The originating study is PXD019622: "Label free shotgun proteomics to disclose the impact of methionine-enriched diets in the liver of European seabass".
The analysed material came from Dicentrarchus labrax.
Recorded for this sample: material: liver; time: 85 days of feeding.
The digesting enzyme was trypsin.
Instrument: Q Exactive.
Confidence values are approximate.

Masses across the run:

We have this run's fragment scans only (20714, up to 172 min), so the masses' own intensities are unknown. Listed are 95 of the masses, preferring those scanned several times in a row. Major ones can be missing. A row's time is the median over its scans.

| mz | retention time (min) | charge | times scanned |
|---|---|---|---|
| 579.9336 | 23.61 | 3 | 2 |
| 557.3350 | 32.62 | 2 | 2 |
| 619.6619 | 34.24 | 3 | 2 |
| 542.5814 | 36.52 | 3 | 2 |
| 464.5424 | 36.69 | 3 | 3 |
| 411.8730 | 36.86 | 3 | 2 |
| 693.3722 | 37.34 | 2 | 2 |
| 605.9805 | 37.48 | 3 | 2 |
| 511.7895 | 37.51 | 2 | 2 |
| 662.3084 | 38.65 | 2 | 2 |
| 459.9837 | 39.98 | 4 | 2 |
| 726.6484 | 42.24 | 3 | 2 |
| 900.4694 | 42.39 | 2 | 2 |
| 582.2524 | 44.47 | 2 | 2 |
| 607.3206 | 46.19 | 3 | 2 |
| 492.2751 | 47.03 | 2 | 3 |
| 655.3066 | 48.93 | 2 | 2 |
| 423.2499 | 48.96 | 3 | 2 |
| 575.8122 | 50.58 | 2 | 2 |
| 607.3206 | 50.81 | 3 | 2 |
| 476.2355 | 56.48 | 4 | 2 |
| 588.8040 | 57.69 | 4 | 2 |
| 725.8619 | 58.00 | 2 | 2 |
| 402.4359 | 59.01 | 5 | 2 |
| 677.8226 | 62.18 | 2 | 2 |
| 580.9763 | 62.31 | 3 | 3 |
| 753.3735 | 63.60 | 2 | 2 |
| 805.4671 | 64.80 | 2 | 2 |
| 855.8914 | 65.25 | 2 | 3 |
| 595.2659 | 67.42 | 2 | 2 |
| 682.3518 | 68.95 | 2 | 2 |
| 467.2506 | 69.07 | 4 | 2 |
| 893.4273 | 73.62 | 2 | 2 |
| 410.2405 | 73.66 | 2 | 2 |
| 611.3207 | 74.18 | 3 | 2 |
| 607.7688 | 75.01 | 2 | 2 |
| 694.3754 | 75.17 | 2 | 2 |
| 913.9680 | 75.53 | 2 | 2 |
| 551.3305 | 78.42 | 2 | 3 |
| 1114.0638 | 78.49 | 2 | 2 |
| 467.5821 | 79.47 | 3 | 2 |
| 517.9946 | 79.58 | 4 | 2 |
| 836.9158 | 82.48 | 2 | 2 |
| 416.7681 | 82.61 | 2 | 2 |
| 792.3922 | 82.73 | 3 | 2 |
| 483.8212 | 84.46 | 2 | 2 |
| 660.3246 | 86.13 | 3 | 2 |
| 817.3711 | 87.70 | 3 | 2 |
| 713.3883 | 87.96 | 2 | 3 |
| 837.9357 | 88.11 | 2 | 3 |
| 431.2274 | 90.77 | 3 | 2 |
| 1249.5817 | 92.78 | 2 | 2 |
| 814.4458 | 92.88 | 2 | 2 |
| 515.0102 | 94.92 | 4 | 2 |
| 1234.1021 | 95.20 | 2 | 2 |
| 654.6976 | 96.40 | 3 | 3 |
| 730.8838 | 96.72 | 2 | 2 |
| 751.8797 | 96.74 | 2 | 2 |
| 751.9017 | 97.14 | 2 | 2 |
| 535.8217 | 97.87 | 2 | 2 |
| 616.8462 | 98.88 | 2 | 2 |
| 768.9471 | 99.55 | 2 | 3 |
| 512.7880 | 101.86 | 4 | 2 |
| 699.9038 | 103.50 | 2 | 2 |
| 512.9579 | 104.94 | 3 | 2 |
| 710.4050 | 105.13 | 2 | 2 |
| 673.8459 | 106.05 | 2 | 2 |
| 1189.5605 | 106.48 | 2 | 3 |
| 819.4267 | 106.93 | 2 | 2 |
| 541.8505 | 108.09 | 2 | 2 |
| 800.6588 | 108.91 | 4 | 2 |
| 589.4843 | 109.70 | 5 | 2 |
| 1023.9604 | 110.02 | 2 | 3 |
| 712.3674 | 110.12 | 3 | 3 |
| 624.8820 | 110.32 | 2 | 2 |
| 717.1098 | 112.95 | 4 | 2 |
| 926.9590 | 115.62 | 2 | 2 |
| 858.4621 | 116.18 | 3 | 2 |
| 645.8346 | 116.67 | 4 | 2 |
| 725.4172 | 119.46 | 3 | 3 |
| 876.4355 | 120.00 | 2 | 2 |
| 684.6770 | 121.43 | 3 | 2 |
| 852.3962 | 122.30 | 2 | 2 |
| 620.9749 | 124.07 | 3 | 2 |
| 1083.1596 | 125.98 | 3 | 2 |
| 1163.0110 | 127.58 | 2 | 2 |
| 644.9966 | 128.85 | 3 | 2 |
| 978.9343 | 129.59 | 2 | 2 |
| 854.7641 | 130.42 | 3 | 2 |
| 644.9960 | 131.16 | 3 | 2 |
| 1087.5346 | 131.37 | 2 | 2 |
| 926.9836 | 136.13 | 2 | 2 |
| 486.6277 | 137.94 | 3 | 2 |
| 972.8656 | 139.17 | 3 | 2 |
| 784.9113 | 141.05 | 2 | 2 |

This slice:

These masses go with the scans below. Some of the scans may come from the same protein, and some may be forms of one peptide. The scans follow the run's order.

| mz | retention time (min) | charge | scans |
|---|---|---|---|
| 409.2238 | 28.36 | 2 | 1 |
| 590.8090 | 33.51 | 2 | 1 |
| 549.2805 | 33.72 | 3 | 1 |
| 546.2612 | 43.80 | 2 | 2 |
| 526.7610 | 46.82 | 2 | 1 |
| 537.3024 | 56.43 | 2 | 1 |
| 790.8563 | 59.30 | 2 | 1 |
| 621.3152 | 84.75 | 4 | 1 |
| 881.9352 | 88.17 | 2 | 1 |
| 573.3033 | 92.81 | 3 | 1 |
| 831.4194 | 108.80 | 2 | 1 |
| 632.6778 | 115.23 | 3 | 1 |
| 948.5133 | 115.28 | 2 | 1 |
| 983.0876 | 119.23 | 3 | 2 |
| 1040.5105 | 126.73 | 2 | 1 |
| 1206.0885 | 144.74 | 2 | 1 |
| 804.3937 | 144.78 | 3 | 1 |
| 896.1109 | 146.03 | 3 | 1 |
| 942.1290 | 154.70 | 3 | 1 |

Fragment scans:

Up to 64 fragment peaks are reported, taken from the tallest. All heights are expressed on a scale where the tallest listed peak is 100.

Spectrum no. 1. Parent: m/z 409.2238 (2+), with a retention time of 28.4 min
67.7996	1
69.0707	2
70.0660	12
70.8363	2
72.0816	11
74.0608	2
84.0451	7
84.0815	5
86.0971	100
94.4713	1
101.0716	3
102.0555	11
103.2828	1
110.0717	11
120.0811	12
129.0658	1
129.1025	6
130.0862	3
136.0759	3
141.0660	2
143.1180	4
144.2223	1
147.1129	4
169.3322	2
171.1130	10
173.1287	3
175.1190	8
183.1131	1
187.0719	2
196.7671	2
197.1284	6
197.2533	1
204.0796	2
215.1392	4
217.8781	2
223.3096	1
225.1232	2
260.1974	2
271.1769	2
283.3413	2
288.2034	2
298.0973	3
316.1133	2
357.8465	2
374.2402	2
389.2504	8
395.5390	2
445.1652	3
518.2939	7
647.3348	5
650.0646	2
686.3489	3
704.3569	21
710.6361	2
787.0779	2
Assigned peaks:
74.0608 → imm(T)
84.0451 → imm(E-H2O)
86.0971 → imm(L/I)
102.0555 → imm(E)
143.1180 → a(2)
171.1130 → b(2)
175.1190 → y(1)
187.0719 → int(GE)
197.1284 → int(TL-H2O)
215.1392 → int(TL)
271.1769 → y(2)-NH3
288.2034 → y(2)
316.1133 → int(GEE)
389.2504 → y(3)
518.2939 → y(4)
647.3348 → y(5)
686.3489 → y(6)-H2O
704.3569 → y(6)
Sequence: LGEETLR [confident]

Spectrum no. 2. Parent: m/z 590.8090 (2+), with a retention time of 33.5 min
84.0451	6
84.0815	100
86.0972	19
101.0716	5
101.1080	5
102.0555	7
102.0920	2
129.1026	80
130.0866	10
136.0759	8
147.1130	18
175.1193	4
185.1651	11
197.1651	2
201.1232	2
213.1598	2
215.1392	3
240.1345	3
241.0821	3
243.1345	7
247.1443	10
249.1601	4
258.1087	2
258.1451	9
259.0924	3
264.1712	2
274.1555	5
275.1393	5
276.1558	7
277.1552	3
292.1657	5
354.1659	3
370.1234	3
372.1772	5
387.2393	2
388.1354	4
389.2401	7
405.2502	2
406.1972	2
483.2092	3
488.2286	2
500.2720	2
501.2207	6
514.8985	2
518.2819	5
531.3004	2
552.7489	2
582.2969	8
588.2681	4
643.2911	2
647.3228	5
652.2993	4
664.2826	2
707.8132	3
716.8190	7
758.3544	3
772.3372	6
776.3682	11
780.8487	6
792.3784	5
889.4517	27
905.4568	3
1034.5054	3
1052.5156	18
Assigned peaks:
84.0451 → imm(E-H2O)
84.0815 → imm(K-NH3)
86.0972 → imm(L/I)
101.1080 → a(1)
102.0555 → imm(E)
129.1026 → y(1)-H2O
130.0866 → y(1)-NH3
136.0759 → imm(Y)
147.1130 → y(1)
258.1451 → y(2)-H2O
264.1712 → a(2)
274.1555 → b(2)-H2O
275.1393 → b(2)-NH3
276.1558 → y(2)
292.1657 → b(2)
354.1659 → int(LEE-H2O)
370.1234 → int(EEE-H2O)
372.1772 → int(LEE)
387.2393 → b(3)-H2O
388.1354 → int(EEE)
389.2401 → y(3)
405.2502 → b(3)
406.1972 → int(YLE)
500.2720 → y(4)-H2O
501.2207 → int(LEEE)
518.2819 → y(4)
582.2969 → p-NH3(2+)
647.3228 → y(5)
758.3544 → y(6)-H2O
776.3682 → y(6)
792.3784 → b(6)
889.4517 → y(7)
905.4568 → b(7)
1034.5054 → b(8)
1052.5156 → y(8)
Sequence: KYLEEELEK [confident]

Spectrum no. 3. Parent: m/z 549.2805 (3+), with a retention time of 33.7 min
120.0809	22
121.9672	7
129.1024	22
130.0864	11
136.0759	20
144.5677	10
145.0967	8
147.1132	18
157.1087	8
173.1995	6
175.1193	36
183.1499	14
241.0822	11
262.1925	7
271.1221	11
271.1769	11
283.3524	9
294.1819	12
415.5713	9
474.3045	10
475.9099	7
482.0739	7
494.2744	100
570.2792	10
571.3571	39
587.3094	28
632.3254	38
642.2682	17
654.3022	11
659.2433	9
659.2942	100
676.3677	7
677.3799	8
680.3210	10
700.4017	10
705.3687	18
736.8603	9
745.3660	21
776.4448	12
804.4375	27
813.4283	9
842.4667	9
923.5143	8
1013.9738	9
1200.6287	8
Assigned peaks:
157.1087 → y(1)-H2O
175.1193 → y(1)
271.1769 → y(2)-NH3
474.3045 → y(4)
494.2744 → y(8)(2+)
571.3571 → y(5)
642.2682 → b(6)-NH3
659.2942 → b(6)
700.4017 → y(6)
736.8603 → y(13)-NH3(2+)
745.3660 → y(13)(2+)
Sequence: RGVAC(+57.02)DMREPSVLR [probable]

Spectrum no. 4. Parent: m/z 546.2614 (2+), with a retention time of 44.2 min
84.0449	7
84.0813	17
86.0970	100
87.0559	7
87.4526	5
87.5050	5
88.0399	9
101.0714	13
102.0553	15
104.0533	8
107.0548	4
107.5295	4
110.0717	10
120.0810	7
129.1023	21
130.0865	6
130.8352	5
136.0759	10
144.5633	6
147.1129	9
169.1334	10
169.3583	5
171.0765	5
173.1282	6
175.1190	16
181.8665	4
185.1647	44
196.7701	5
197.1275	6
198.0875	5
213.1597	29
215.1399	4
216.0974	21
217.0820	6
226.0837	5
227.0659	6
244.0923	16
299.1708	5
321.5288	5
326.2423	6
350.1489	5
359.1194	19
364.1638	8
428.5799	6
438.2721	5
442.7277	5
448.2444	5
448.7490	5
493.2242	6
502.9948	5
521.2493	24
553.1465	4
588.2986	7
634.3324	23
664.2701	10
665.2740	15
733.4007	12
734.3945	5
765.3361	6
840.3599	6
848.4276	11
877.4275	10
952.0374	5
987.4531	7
Assigned peaks:
84.0449 → imm(E-H2O)
86.0970 → imm(L/I)
87.0559 → a(1)
88.0399 → imm(D)
101.0714 → imm(Q)
102.0553 → imm(E)
104.0533 → imm(M)
175.1190 → y(1)
216.0974 → a(2)
226.0837 → b(2)-H2O
227.0659 → b(2)-NH3
244.0923 → b(2)
359.1194 → b(3)
521.2493 → y(4)
634.3324 → y(5)
733.4007 → y(6)
848.4276 → y(7)
Sequence: NEDVISQMR [confident]

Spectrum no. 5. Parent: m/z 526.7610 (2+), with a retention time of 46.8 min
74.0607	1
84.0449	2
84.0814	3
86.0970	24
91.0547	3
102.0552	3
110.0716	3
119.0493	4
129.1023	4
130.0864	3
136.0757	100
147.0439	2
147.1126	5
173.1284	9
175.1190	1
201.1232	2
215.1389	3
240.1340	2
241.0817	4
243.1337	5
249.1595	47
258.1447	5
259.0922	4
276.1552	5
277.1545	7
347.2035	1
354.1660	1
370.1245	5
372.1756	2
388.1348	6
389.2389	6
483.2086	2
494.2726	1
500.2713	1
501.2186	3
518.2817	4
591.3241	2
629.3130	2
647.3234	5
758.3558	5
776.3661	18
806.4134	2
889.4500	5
Compared with scan 2, the neutral mass is about 128.10 Da lighter. Recurring here: that scan's y(1), y(2), y(3), y(4), y(5), y(6) and y(7). Shifted by that mass: that scan's b(3) to 277.1545 (b(2) here).
Assigned peaks:
84.0449 → imm(E-H2O)
84.0814 → imm(K-NH3)
86.0970 → imm(L/I)
102.0552 → imm(E)
129.1023 → y(1)-H2O
130.0864 → y(1)-NH3
136.0757 → imm(Y)
147.1126 → y(1)
215.1389 → int(LE-CO)
241.0817 → int(EE-H2O)
243.1337 → int(LE)
249.1595 → a(2)
258.1447 → y(2)-H2O
259.0922 → int(EE)
276.1552 → y(2)
277.1545 → b(2)
354.1660 → int(LEE-H2O)
370.1245 → int(EEE-H2O)
372.1756 → int(LEE)
388.1348 → int(EEE)
389.2389 → y(3)
500.2713 → y(4)-H2O
501.2186 → int(LEEE)
518.2817 → y(4)
629.3130 → y(5)-H2O
647.3234 → y(5)
758.3558 → y(6)-H2O
776.3661 → y(6)
889.4500 → y(7)
Sequence: YLEEELEK [confident]

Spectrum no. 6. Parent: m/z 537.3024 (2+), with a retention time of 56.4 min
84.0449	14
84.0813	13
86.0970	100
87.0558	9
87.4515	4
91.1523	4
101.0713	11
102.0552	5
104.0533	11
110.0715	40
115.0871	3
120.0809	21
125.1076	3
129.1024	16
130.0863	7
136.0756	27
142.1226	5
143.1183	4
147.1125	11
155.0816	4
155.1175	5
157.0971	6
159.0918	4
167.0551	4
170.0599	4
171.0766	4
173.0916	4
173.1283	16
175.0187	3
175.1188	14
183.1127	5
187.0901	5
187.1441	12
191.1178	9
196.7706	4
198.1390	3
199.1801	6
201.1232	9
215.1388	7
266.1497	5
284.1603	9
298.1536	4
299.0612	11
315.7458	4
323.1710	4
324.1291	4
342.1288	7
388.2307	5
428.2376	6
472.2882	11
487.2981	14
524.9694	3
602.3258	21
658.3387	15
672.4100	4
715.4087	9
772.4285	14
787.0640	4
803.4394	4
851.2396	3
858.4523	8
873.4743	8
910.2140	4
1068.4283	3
Assigned peaks:
86.0970 → imm(L/I)
87.0558 → imm(N)
173.1283 → a(2)
175.1188 → y(1)
183.1127 → b(2)-H2O
201.1232 → b(2)
284.1603 → b(3)-H2O
388.2307 → y(3)
428.2376 → y(8)-H2O(2+)
487.2981 → y(4)
602.3258 → y(5)
715.4087 → y(6)
772.4285 → y(7)
873.4743 → y(8)
Sequence: LSTGLDVNVR [confident]

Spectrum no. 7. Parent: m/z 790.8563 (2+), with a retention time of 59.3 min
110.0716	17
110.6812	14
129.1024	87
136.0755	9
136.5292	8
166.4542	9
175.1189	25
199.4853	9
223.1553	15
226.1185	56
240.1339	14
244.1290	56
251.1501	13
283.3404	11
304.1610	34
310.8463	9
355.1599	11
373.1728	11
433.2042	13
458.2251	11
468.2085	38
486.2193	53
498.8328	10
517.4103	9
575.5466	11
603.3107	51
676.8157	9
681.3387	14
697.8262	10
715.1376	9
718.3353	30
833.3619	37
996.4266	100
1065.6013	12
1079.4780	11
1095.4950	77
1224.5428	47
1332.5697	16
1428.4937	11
Assigned peaks:
136.0755 → imm(Y)
175.1189 → y(1)
244.1290 → int(DK)
304.1610 → y(2)
355.1599 → int(DKE-H2O)
373.1728 → int(DKE)
433.2042 → y(3)
458.2251 → a(4)
468.2085 → b(4)-H2O
486.2193 → b(4)
603.3107 → y(5)
676.8157 → y(11)(2+)
718.3353 → y(6)
833.3619 → y(7)
996.4266 → y(8)
1095.4950 → y(9)
1224.5428 → y(10)
Sequence: (+42.01)-ADKEVYDDAVEER [confident]

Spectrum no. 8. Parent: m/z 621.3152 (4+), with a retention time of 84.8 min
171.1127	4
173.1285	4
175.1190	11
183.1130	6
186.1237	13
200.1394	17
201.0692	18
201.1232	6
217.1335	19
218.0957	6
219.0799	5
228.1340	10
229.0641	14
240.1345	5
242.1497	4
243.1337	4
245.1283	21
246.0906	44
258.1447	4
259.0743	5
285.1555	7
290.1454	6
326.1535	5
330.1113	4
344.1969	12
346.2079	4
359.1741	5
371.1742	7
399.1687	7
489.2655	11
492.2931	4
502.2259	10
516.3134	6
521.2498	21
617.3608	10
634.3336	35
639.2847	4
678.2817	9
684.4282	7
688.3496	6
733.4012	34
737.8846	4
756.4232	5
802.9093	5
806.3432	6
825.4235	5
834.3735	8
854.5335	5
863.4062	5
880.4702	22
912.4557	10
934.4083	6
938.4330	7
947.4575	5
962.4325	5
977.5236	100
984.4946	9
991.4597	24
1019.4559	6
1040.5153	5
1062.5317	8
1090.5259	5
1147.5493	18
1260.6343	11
Assigned peaks:
171.1127 → int(LG)
173.1285 → int(LS-CO)
175.1190 → y(1)
183.1130 → int(LS-H2O)
186.1237 → int(GK)
200.1394 → int(NL-CO)
201.1232 → int(LS)
217.1335 → int(PF-CO)
218.0957 → a(2)
228.1340 → int(NL)
229.0641 → b(2)-NH3
245.1283 → int(PF)
246.0906 → b(2)
285.1555 → int(NLG)
344.1969 → int(PFV)
359.1741 → b(3)
399.1687 → b(4)-NH3
489.2655 → y(8)(2+)
521.2498 → y(4)
634.3336 → y(5)
733.4012 → y(6)
880.4702 → y(7)
977.5236 → y(8)
984.4946 → y(17)(2+)
1062.5317 → y(19)(2+)
Sequence: MNLGVGAYRDDQGKPFVLSC(+57.02)VR [probable]

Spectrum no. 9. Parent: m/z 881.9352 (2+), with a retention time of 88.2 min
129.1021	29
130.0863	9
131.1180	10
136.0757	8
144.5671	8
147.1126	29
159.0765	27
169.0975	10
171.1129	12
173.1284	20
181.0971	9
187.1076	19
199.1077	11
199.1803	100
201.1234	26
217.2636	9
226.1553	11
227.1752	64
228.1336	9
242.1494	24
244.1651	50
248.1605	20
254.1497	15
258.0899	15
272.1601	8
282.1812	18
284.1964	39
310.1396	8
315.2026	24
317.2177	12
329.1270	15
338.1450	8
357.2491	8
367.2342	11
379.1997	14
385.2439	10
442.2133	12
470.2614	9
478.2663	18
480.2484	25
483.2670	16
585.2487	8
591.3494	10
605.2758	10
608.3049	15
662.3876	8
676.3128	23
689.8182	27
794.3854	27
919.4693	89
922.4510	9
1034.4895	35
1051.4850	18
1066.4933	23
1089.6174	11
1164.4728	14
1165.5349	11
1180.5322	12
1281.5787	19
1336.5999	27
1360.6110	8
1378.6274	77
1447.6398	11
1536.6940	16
Assigned peaks:
129.1021 → y(1)-H2O
130.0863 → y(1)-NH3
147.1126 → y(1)
159.0765 → int(GT)
171.1129 → int(LG)
181.0971 → int(TP-H2O)
199.1077 → int(TP)
199.1803 → a(2)
227.1752 → b(2)
248.1605 → y(2)
254.1497 → int(LGT-H2O)
272.1601 → int(LGT)
284.1964 → b(3)
357.2491 → a(4)
367.2342 → b(4)-H2O
379.1997 → y(3)
385.2439 → b(4)
480.2484 → y(4)
585.2487 → int(PTEEQ)
608.3049 → y(5)
689.8182 → y(11)(2+)
794.3854 → y(6)
922.4510 → y(7)
1051.4850 → y(8)
1180.5322 → y(9)
1281.5787 → y(10)
1360.6110 → y(11)-H2O
1378.6274 → y(11)
1536.6940 → y(13)
Sequence: LLGTPTEEQWQTMTK [confident]

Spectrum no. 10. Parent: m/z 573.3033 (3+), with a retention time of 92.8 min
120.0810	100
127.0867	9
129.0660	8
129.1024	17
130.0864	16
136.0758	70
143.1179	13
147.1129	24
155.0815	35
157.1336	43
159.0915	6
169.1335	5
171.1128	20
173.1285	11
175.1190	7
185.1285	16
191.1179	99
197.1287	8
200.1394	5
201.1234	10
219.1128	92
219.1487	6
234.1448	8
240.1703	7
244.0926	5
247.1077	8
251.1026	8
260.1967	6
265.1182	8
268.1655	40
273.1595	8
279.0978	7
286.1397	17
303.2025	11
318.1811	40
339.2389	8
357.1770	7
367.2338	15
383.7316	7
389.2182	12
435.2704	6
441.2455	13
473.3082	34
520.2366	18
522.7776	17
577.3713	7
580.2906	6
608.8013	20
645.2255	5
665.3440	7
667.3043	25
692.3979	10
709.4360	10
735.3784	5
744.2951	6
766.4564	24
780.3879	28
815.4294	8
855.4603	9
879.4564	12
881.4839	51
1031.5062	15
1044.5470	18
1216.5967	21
Assigned peaks: none
Sequence: no confident match

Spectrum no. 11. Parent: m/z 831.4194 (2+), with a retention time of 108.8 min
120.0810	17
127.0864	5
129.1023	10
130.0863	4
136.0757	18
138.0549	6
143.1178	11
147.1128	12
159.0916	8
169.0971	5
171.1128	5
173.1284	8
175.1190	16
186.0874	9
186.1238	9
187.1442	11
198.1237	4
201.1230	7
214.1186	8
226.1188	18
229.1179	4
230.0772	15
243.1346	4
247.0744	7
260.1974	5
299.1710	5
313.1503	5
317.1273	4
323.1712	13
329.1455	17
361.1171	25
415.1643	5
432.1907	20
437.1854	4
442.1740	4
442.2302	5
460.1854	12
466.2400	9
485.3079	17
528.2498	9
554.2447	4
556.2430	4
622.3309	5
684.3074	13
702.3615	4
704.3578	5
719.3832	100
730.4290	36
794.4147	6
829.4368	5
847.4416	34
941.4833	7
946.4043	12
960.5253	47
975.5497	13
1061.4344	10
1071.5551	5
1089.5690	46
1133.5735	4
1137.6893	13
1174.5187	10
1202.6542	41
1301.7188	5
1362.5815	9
Assigned peaks:
120.0810 → imm(F)
175.1190 → y(1)
186.1238 → int(NV-CO)
198.1237 → int(QP-CO)
214.1186 → int(NV)
226.1188 → int(QP)
230.0772 → int(N(+0.98)N)
243.1346 → int(LE)
247.0744 → b(2)
329.1455 → int(N(+0.98)NV)
361.1171 → b(3)
432.1907 → a(4)
442.1740 → b(4)-H2O
442.2302 → int(N(+0.98)NVL)
460.1854 → b(4)
466.2400 → y(4)
556.2430 → b(5)-NH3
622.3309 → y(6)
684.3074 → b(6)-H2O
702.3615 → y(7)-NH3
719.3832 → y(7)
829.4368 → y(8)-H2O
847.4416 → y(8)
960.5253 → y(9)
1071.5551 → y(10)-H2O
1089.5690 → y(10)
1202.6542 → y(11)
1301.7188 → y(12)
Sequence: MN(+0.98)NVLELQPGVSGFR [probable]

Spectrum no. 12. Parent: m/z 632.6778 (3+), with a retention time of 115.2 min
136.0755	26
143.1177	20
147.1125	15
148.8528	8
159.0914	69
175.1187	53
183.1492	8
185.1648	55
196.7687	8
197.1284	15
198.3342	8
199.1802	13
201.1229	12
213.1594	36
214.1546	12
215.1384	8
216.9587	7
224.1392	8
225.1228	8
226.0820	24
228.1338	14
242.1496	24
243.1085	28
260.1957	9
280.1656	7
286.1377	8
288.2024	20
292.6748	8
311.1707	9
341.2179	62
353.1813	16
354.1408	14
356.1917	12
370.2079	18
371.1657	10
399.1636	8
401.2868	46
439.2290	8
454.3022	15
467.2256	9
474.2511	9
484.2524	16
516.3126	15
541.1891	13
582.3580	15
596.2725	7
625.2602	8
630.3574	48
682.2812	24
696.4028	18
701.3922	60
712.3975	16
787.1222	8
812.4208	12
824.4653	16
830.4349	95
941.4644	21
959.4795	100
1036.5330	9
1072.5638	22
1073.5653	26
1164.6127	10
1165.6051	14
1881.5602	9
Assigned peaks:
175.1187 → y(1)
185.1648 → a(2)
213.1594 → b(2)
214.1546 → int(QL-CO)
228.1338 → int(VQ)
242.1496 → int(QL)
243.1085 → int(QN)
288.2024 → y(2)
341.2179 → b(3)
356.1917 → int(LQN)
370.2079 → int(QLQ)
371.1657 → int(QNQ)
401.2868 → y(3)
454.3022 → b(4)
484.2524 → int(QLQN)
516.3126 → y(4)
582.3580 → b(5)
630.3574 → y(5)
696.4028 → b(6)
701.3922 → y(6)
812.4208 → y(7)-H2O
824.4653 → b(7)
830.4349 → y(7)
941.4644 → y(8)-H2O
959.4795 → y(8)
1072.5638 → y(9)
1073.5653 → y(9)+i
Sequence: IVQLQNQLEEANDLLR [confident]

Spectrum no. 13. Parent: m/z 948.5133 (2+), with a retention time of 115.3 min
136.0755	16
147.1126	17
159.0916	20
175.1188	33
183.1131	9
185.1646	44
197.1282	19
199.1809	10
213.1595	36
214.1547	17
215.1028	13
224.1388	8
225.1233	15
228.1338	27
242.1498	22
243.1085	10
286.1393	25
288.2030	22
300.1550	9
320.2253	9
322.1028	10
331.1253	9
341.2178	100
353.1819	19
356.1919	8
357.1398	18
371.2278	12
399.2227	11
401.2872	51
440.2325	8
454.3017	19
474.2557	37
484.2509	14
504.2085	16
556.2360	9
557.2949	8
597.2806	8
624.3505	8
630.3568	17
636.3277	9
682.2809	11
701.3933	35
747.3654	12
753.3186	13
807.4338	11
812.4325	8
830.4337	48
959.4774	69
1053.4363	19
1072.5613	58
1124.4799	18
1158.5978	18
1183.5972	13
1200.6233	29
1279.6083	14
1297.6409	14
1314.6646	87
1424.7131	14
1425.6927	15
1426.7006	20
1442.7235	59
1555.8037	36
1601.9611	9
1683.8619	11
Same neutral mass as scan 12, in a different charge state and at about the same time. Recurring here: scan 12's y(1), y(2), y(3), y(5), y(6), y(7), y(8) and y(9).
Assigned peaks:
175.1188 → y(1)
185.1646 → a(2)
213.1595 → b(2)
214.1547 → int(QL-CO)
228.1338 → int(VQ)
242.1498 → int(QL)
243.1085 → int(QN)
288.2030 → y(2)
341.2178 → b(3)
356.1919 → int(LQN)
401.2872 → y(3)
454.3017 → b(4)
484.2509 → int(QLQN)
630.3568 → y(5)
701.3933 → y(6)
807.4338 → b(7)-NH3
812.4325 → y(7)-H2O
830.4337 → y(7)
959.4774 → y(8)
1072.5613 → y(9)
1183.5972 → y(10)-NH3
1200.6233 → y(10)
1297.6409 → y(11)-NH3
1314.6646 → y(11)
1424.7131 → y(12)-H2O
1425.6927 → y(12)-NH3
1426.7006 → y(12)-NH3+i
1442.7235 → y(12)
1555.8037 → y(13)
1683.8619 → y(14)
Sequence: IVQLQNQLEEANDLLR [confident]
Probable co-eluting peptide: VDAILC(+57.02)VAGGWAGGSC(+57.02)SSK/2 at m/z 947.94, with y(1) 147.1126, b(2) 215.1028, b(3) 286.1393, b(4) 399.2227, y(7) 682.2809, y(8) 753.3186, y(11) 1053.4363, y(12) 1124.4799

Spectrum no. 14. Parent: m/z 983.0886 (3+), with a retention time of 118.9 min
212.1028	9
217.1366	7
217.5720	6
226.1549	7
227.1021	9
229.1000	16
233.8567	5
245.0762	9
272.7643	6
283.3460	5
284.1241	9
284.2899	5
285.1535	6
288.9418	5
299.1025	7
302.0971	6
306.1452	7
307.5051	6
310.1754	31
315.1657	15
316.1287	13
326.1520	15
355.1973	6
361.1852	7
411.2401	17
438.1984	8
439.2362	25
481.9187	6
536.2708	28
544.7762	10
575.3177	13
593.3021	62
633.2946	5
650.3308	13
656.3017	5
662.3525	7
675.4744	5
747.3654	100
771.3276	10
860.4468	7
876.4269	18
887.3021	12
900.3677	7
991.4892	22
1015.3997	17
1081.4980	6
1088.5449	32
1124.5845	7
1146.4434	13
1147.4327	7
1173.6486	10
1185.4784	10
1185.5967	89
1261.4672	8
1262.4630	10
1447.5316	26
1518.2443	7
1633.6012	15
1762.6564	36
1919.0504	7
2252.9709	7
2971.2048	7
Assigned peaks: none
Sequence: no peptide assigned

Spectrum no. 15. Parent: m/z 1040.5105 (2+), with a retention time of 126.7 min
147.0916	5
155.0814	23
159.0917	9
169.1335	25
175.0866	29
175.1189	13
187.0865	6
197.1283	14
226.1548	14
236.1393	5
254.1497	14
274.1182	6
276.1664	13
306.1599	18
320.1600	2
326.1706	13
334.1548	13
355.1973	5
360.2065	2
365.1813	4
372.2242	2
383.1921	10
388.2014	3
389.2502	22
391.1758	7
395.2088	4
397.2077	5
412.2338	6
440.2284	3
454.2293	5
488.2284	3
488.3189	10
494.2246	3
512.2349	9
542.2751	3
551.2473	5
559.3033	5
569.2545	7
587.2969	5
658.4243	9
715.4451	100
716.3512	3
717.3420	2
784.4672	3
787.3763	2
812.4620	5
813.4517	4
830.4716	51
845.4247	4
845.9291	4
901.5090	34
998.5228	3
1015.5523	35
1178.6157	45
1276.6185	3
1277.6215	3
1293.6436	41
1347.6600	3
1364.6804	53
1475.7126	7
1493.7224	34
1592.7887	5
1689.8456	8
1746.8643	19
Assigned peaks:
155.0814 → int(GP)
159.0917 → imm(W)
169.1335 → int(PV-CO)
175.1189 → y(1)
197.1283 → int(PV)
254.1497 → int(GPV)
276.1664 → y(2)
306.1599 → a(2)
326.1706 → int(PVE)
334.1548 → b(2)
372.2242 → y(3)-NH3
383.1921 → int(GPVE)
389.2502 → y(3)
391.1758 → b(3)
397.2077 → int(PVEA)
440.2284 → int(WGPV)
488.2284 → b(4)
488.3189 → y(4)
512.2349 → int(PVEAD)
559.3033 → a(5)
587.2969 → b(5)
658.4243 → y(6)
715.4451 → y(7)
787.3763 → b(7)
812.4620 → y(8)-H2O
813.4517 → y(8)-NH3
830.4716 → y(8)
845.4247 → y(16)(2+)
845.9291 → y(16)(2+)+i
901.5090 → y(9)
998.5228 → y(10)-NH3
1015.5523 → y(10)
1178.6157 → y(11)
1276.6185 → y(12)-NH3
1277.6215 → y(12)-NH3+i
1293.6436 → y(12)
1347.6600 → y(13)-NH3
1364.6804 → y(13)
1475.7126 → y(14)-H2O
1493.7224 → y(14)
1592.7887 → y(15)
1689.8456 → y(16)
1746.8643 → y(17)
Sequence: FWGPVEADYNAN(+0.98)GGLVLTR [confident]

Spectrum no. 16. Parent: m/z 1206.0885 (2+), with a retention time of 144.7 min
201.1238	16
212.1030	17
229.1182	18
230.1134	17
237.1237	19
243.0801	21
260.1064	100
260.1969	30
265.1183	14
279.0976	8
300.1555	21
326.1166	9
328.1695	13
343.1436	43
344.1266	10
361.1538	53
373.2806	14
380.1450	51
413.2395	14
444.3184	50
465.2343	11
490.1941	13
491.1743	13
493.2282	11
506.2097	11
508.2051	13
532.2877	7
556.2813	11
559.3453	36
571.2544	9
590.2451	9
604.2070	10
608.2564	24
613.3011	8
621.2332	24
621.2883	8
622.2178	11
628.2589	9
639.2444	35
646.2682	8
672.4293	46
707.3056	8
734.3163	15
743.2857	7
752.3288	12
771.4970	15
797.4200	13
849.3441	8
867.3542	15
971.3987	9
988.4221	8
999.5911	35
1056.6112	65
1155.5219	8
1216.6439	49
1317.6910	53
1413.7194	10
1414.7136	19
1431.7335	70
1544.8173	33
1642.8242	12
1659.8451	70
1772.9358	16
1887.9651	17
Assigned peaks:
201.1238 → int(DI-CO)
212.1030 → int(QT-H2O)
229.1182 → int(DI)
230.1134 → int(QT)
237.1237 → int(TY-CO)
243.0801 → b(2)-NH3
260.1064 → b(2)
260.1969 → y(2)
265.1183 → int(TY)
279.0976 → int(YD)
300.1555 → int(LDA)
328.1695 → int(PMV)
343.1436 → b(3)-H2O
344.1266 → b(3)-NH3
361.1538 → b(3)
373.2806 → y(3)
380.1450 → int(TYD)
413.2395 → int(LDAL)
444.3184 → y(4)
493.2282 → int(TYDI)
506.2097 → b(4)-H2O
508.2051 → int(QTYD)
556.2813 → int(PMVLD)
559.3453 → y(5)
621.2332 → b(5)-H2O
622.2178 → b(5)-NH3
639.2444 → b(5)
672.4293 → y(6)
734.3163 → b(6)-H2O
752.3288 → b(6)
771.4970 → y(7)
849.3441 → b(7)-H2O
867.3542 → b(7)
999.5911 → y(9)
1056.6112 → y(10)
1216.6439 → y(11)
1317.6910 → y(12)
1413.7194 → y(13)-H2O
1414.7136 → y(13)-NH3
1431.7335 → y(13)
1544.8173 → y(14)
1642.8242 → y(15)-NH3
1659.8451 → y(15)
1772.9358 → y(16)
1887.9651 → y(17)
Sequence: MQTYDIDLNTC(+57.02)GPMVLDALIK [confident]

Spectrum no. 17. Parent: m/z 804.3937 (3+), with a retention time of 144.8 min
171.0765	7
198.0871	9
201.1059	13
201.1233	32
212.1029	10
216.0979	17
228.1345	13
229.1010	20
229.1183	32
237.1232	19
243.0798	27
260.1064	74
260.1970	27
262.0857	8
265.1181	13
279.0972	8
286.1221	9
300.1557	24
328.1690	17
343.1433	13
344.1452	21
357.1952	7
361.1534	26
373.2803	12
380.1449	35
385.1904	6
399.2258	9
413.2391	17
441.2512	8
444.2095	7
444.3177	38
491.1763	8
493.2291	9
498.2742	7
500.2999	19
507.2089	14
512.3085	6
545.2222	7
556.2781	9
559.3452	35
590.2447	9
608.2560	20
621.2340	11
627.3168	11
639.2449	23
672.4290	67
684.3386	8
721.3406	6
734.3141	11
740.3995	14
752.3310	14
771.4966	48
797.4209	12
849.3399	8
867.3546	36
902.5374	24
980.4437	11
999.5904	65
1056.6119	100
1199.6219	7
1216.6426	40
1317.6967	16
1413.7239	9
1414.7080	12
Same neutral mass as scan 16, at another charge and at about the same time. Shared peaks include scan 16's y(4), y(5), y(6), y(7), y(9), y(10), y(11) and y(12).
Assigned peaks:
198.0871 → int(NT-H2O)
201.1059 → int(PM-CO)
201.1233 → int(DI-CO)
216.0979 → int(NT)
228.1345 → int(LN)
229.1010 → int(PM)
229.1183 → int(DI)
237.1232 → int(TY-CO)
243.0798 → b(2)-NH3
260.1064 → b(2)
260.1970 → y(2)
262.0857 → int(TC(+57.02))
265.1181 → int(TY)
279.0972 → int(YD)
286.1221 → int(GPM)
300.1557 → int(LDA)
328.1690 → int(PMV)
343.1433 → b(3)-H2O
344.1452 → int(DID)
361.1534 → b(3)
373.2803 → y(3)
380.1449 → int(TYD)
385.1904 → int(GPMV)
399.2258 → int(VLDA)
413.2391 → int(LDAL)
441.2512 → int(PMVL)
444.2095 → int(DLNT)
444.3177 → y(4)
493.2291 → int(TYDI)
500.2999 → y(9)(2+)
507.2089 → int(YDID)
556.2781 → int(PMVLD)
559.3452 → y(5)
621.2340 → b(5)-H2O
627.3168 → int(PMVLDA)
639.2449 → b(5)
672.4290 → y(6)
734.3141 → b(6)-H2O
752.3310 → b(6)
771.4966 → y(7)
849.3399 → b(7)-H2O
867.3546 → b(7)
902.5374 → y(8)
980.4437 → b(8)
999.5904 → y(9)
1056.6119 → y(10)
1199.6219 → y(11)-NH3
1216.6426 → y(11)
1317.6967 → y(12)
1413.7239 → y(13)-H2O
1414.7080 → y(13)-NH3
Sequence: MQTYDIDLNTC(+57.02)GPMVLDALIK [confident]

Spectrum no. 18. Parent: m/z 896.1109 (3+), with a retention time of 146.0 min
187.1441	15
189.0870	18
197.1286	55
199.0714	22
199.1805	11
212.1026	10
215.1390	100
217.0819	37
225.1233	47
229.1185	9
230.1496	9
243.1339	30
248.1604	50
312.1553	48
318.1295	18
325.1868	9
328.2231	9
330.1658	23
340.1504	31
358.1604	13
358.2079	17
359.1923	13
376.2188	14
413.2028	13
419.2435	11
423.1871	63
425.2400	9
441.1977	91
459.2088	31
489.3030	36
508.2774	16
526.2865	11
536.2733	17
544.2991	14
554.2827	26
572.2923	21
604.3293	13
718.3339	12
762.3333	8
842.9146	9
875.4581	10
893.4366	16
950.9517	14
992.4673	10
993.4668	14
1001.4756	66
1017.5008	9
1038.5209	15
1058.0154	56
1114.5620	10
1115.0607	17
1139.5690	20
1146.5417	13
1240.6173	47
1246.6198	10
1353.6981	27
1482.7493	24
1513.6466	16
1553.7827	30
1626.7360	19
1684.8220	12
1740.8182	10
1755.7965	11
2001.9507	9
Assigned peaks:
189.0870 → int(DT-CO)
199.0714 → int(DT-H2O)
215.1390 → a(2)
217.0819 → int(DT)
225.1233 → b(2)-H2O
229.1185 → int(LD)
230.1496 → y(2)-H2O
243.1339 → b(2)
248.1604 → y(2)
318.1295 → int(TDT)
328.2231 → int(TLI)
330.1658 → a(3)
340.1504 → b(3)-H2O
358.1604 → b(3)
358.2079 → y(3)-H2O
359.1923 → y(3)-NH3
376.2188 → y(3)
441.1977 → b(4)-H2O
459.2088 → b(4)
489.3030 → y(4)
544.2991 → a(5)
554.2827 → b(5)-H2O
572.2923 → b(5)
604.3293 → y(5)
842.9146 → y(14)(2+)
875.4581 → y(7)
893.4366 → y(15)(2+)
950.9517 → y(16)(2+)
992.4673 → y(17)-H2O(2+)
1001.4756 → y(17)(2+)
1038.5209 → y(8)
1058.0154 → y(18)(2+)
1114.5620 → y(19)(2+)
1115.0607 → y(19)(2+)+i
1139.5690 → y(9)
1240.6173 → y(10)
1353.6981 → y(11)
1482.7493 → y(12)
1553.7827 → y(13)
1684.8220 → y(14)
2001.9507 → y(17)
Sequence: ELDTLITDTMAELTTYRDDIQTK [confident]

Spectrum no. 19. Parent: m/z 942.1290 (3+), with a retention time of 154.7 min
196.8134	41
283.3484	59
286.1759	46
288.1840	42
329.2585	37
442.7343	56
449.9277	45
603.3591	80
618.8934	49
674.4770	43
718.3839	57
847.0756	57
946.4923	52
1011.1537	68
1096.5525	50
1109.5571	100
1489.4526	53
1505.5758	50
Assigned peaks:
603.3591 → y(5)
718.3839 → y(6)
946.4923 → y(8)
1109.5571 → y(9)
Sequence: SEVNTDC(+57.02)LLDGLDALVYDLDFPALR [possible]

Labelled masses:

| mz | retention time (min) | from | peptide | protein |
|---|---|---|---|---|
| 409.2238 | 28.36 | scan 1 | LGEETLR | KYNU |
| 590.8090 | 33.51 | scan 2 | KYLEEELEK | KYNU |
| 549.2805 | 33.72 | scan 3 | RGVAC(+57.02)DMREPSVLR | KYNU |
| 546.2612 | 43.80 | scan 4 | NEDVISQMR | trim25 |
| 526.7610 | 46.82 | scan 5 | YLEEELEK | KYNU |
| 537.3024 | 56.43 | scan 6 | LSTGLDVNVR | mindy1 |
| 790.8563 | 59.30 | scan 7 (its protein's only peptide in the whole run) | (+42.01)-ADKEVYDDAVEER | rbb4l (rests on one peptide) |
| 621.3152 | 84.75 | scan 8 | MNLGVGAYRDDQGKPFVLSC(+57.02)VR | Aspartate aminotransferase (A0A8C4EX55) |
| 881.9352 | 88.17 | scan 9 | LLGTPTEEQWQTMTK | cdk5 |
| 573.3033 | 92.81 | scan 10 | unlabelled | - |
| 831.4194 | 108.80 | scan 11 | MN(+0.98)NVLELQPGVSGFR | KYNU |
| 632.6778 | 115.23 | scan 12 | IVQLQNQLEEANDLLR | rock1 |
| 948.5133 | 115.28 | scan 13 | IVQLQNQLEEANDLLR | rock1 |
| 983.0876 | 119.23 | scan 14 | unlabelled | - |
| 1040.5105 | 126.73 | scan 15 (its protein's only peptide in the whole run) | FWGPVEADYNAN(+0.98)GGLVLTR | Myoglobin (A0A8C4ER11) (rests on one peptide) |
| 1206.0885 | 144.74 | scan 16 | MQTYDIDLNTC(+57.02)GPMVLDALIK | sdhb |
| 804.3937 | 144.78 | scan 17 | MQTYDIDLNTC(+57.02)GPMVLDALIK | sdhb |
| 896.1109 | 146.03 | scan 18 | ELDTLITDTMAELTTYRDDIQTK | Apolipoprotein Eb (A0A8C4DAF8) |
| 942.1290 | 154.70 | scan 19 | SEVNTDC(+57.02)LLDGLDALVYDLDFPALR (uncertain) | rock1, if the peptide is right |

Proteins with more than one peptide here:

- Scans 1, 2, 3, 5 and 11: 5 peptides of Kynureninase (KYNU, A0A8C4ECR1). These scans cover residues 85-93, 194-200, 316-330 and 421-434 of its 469 residues.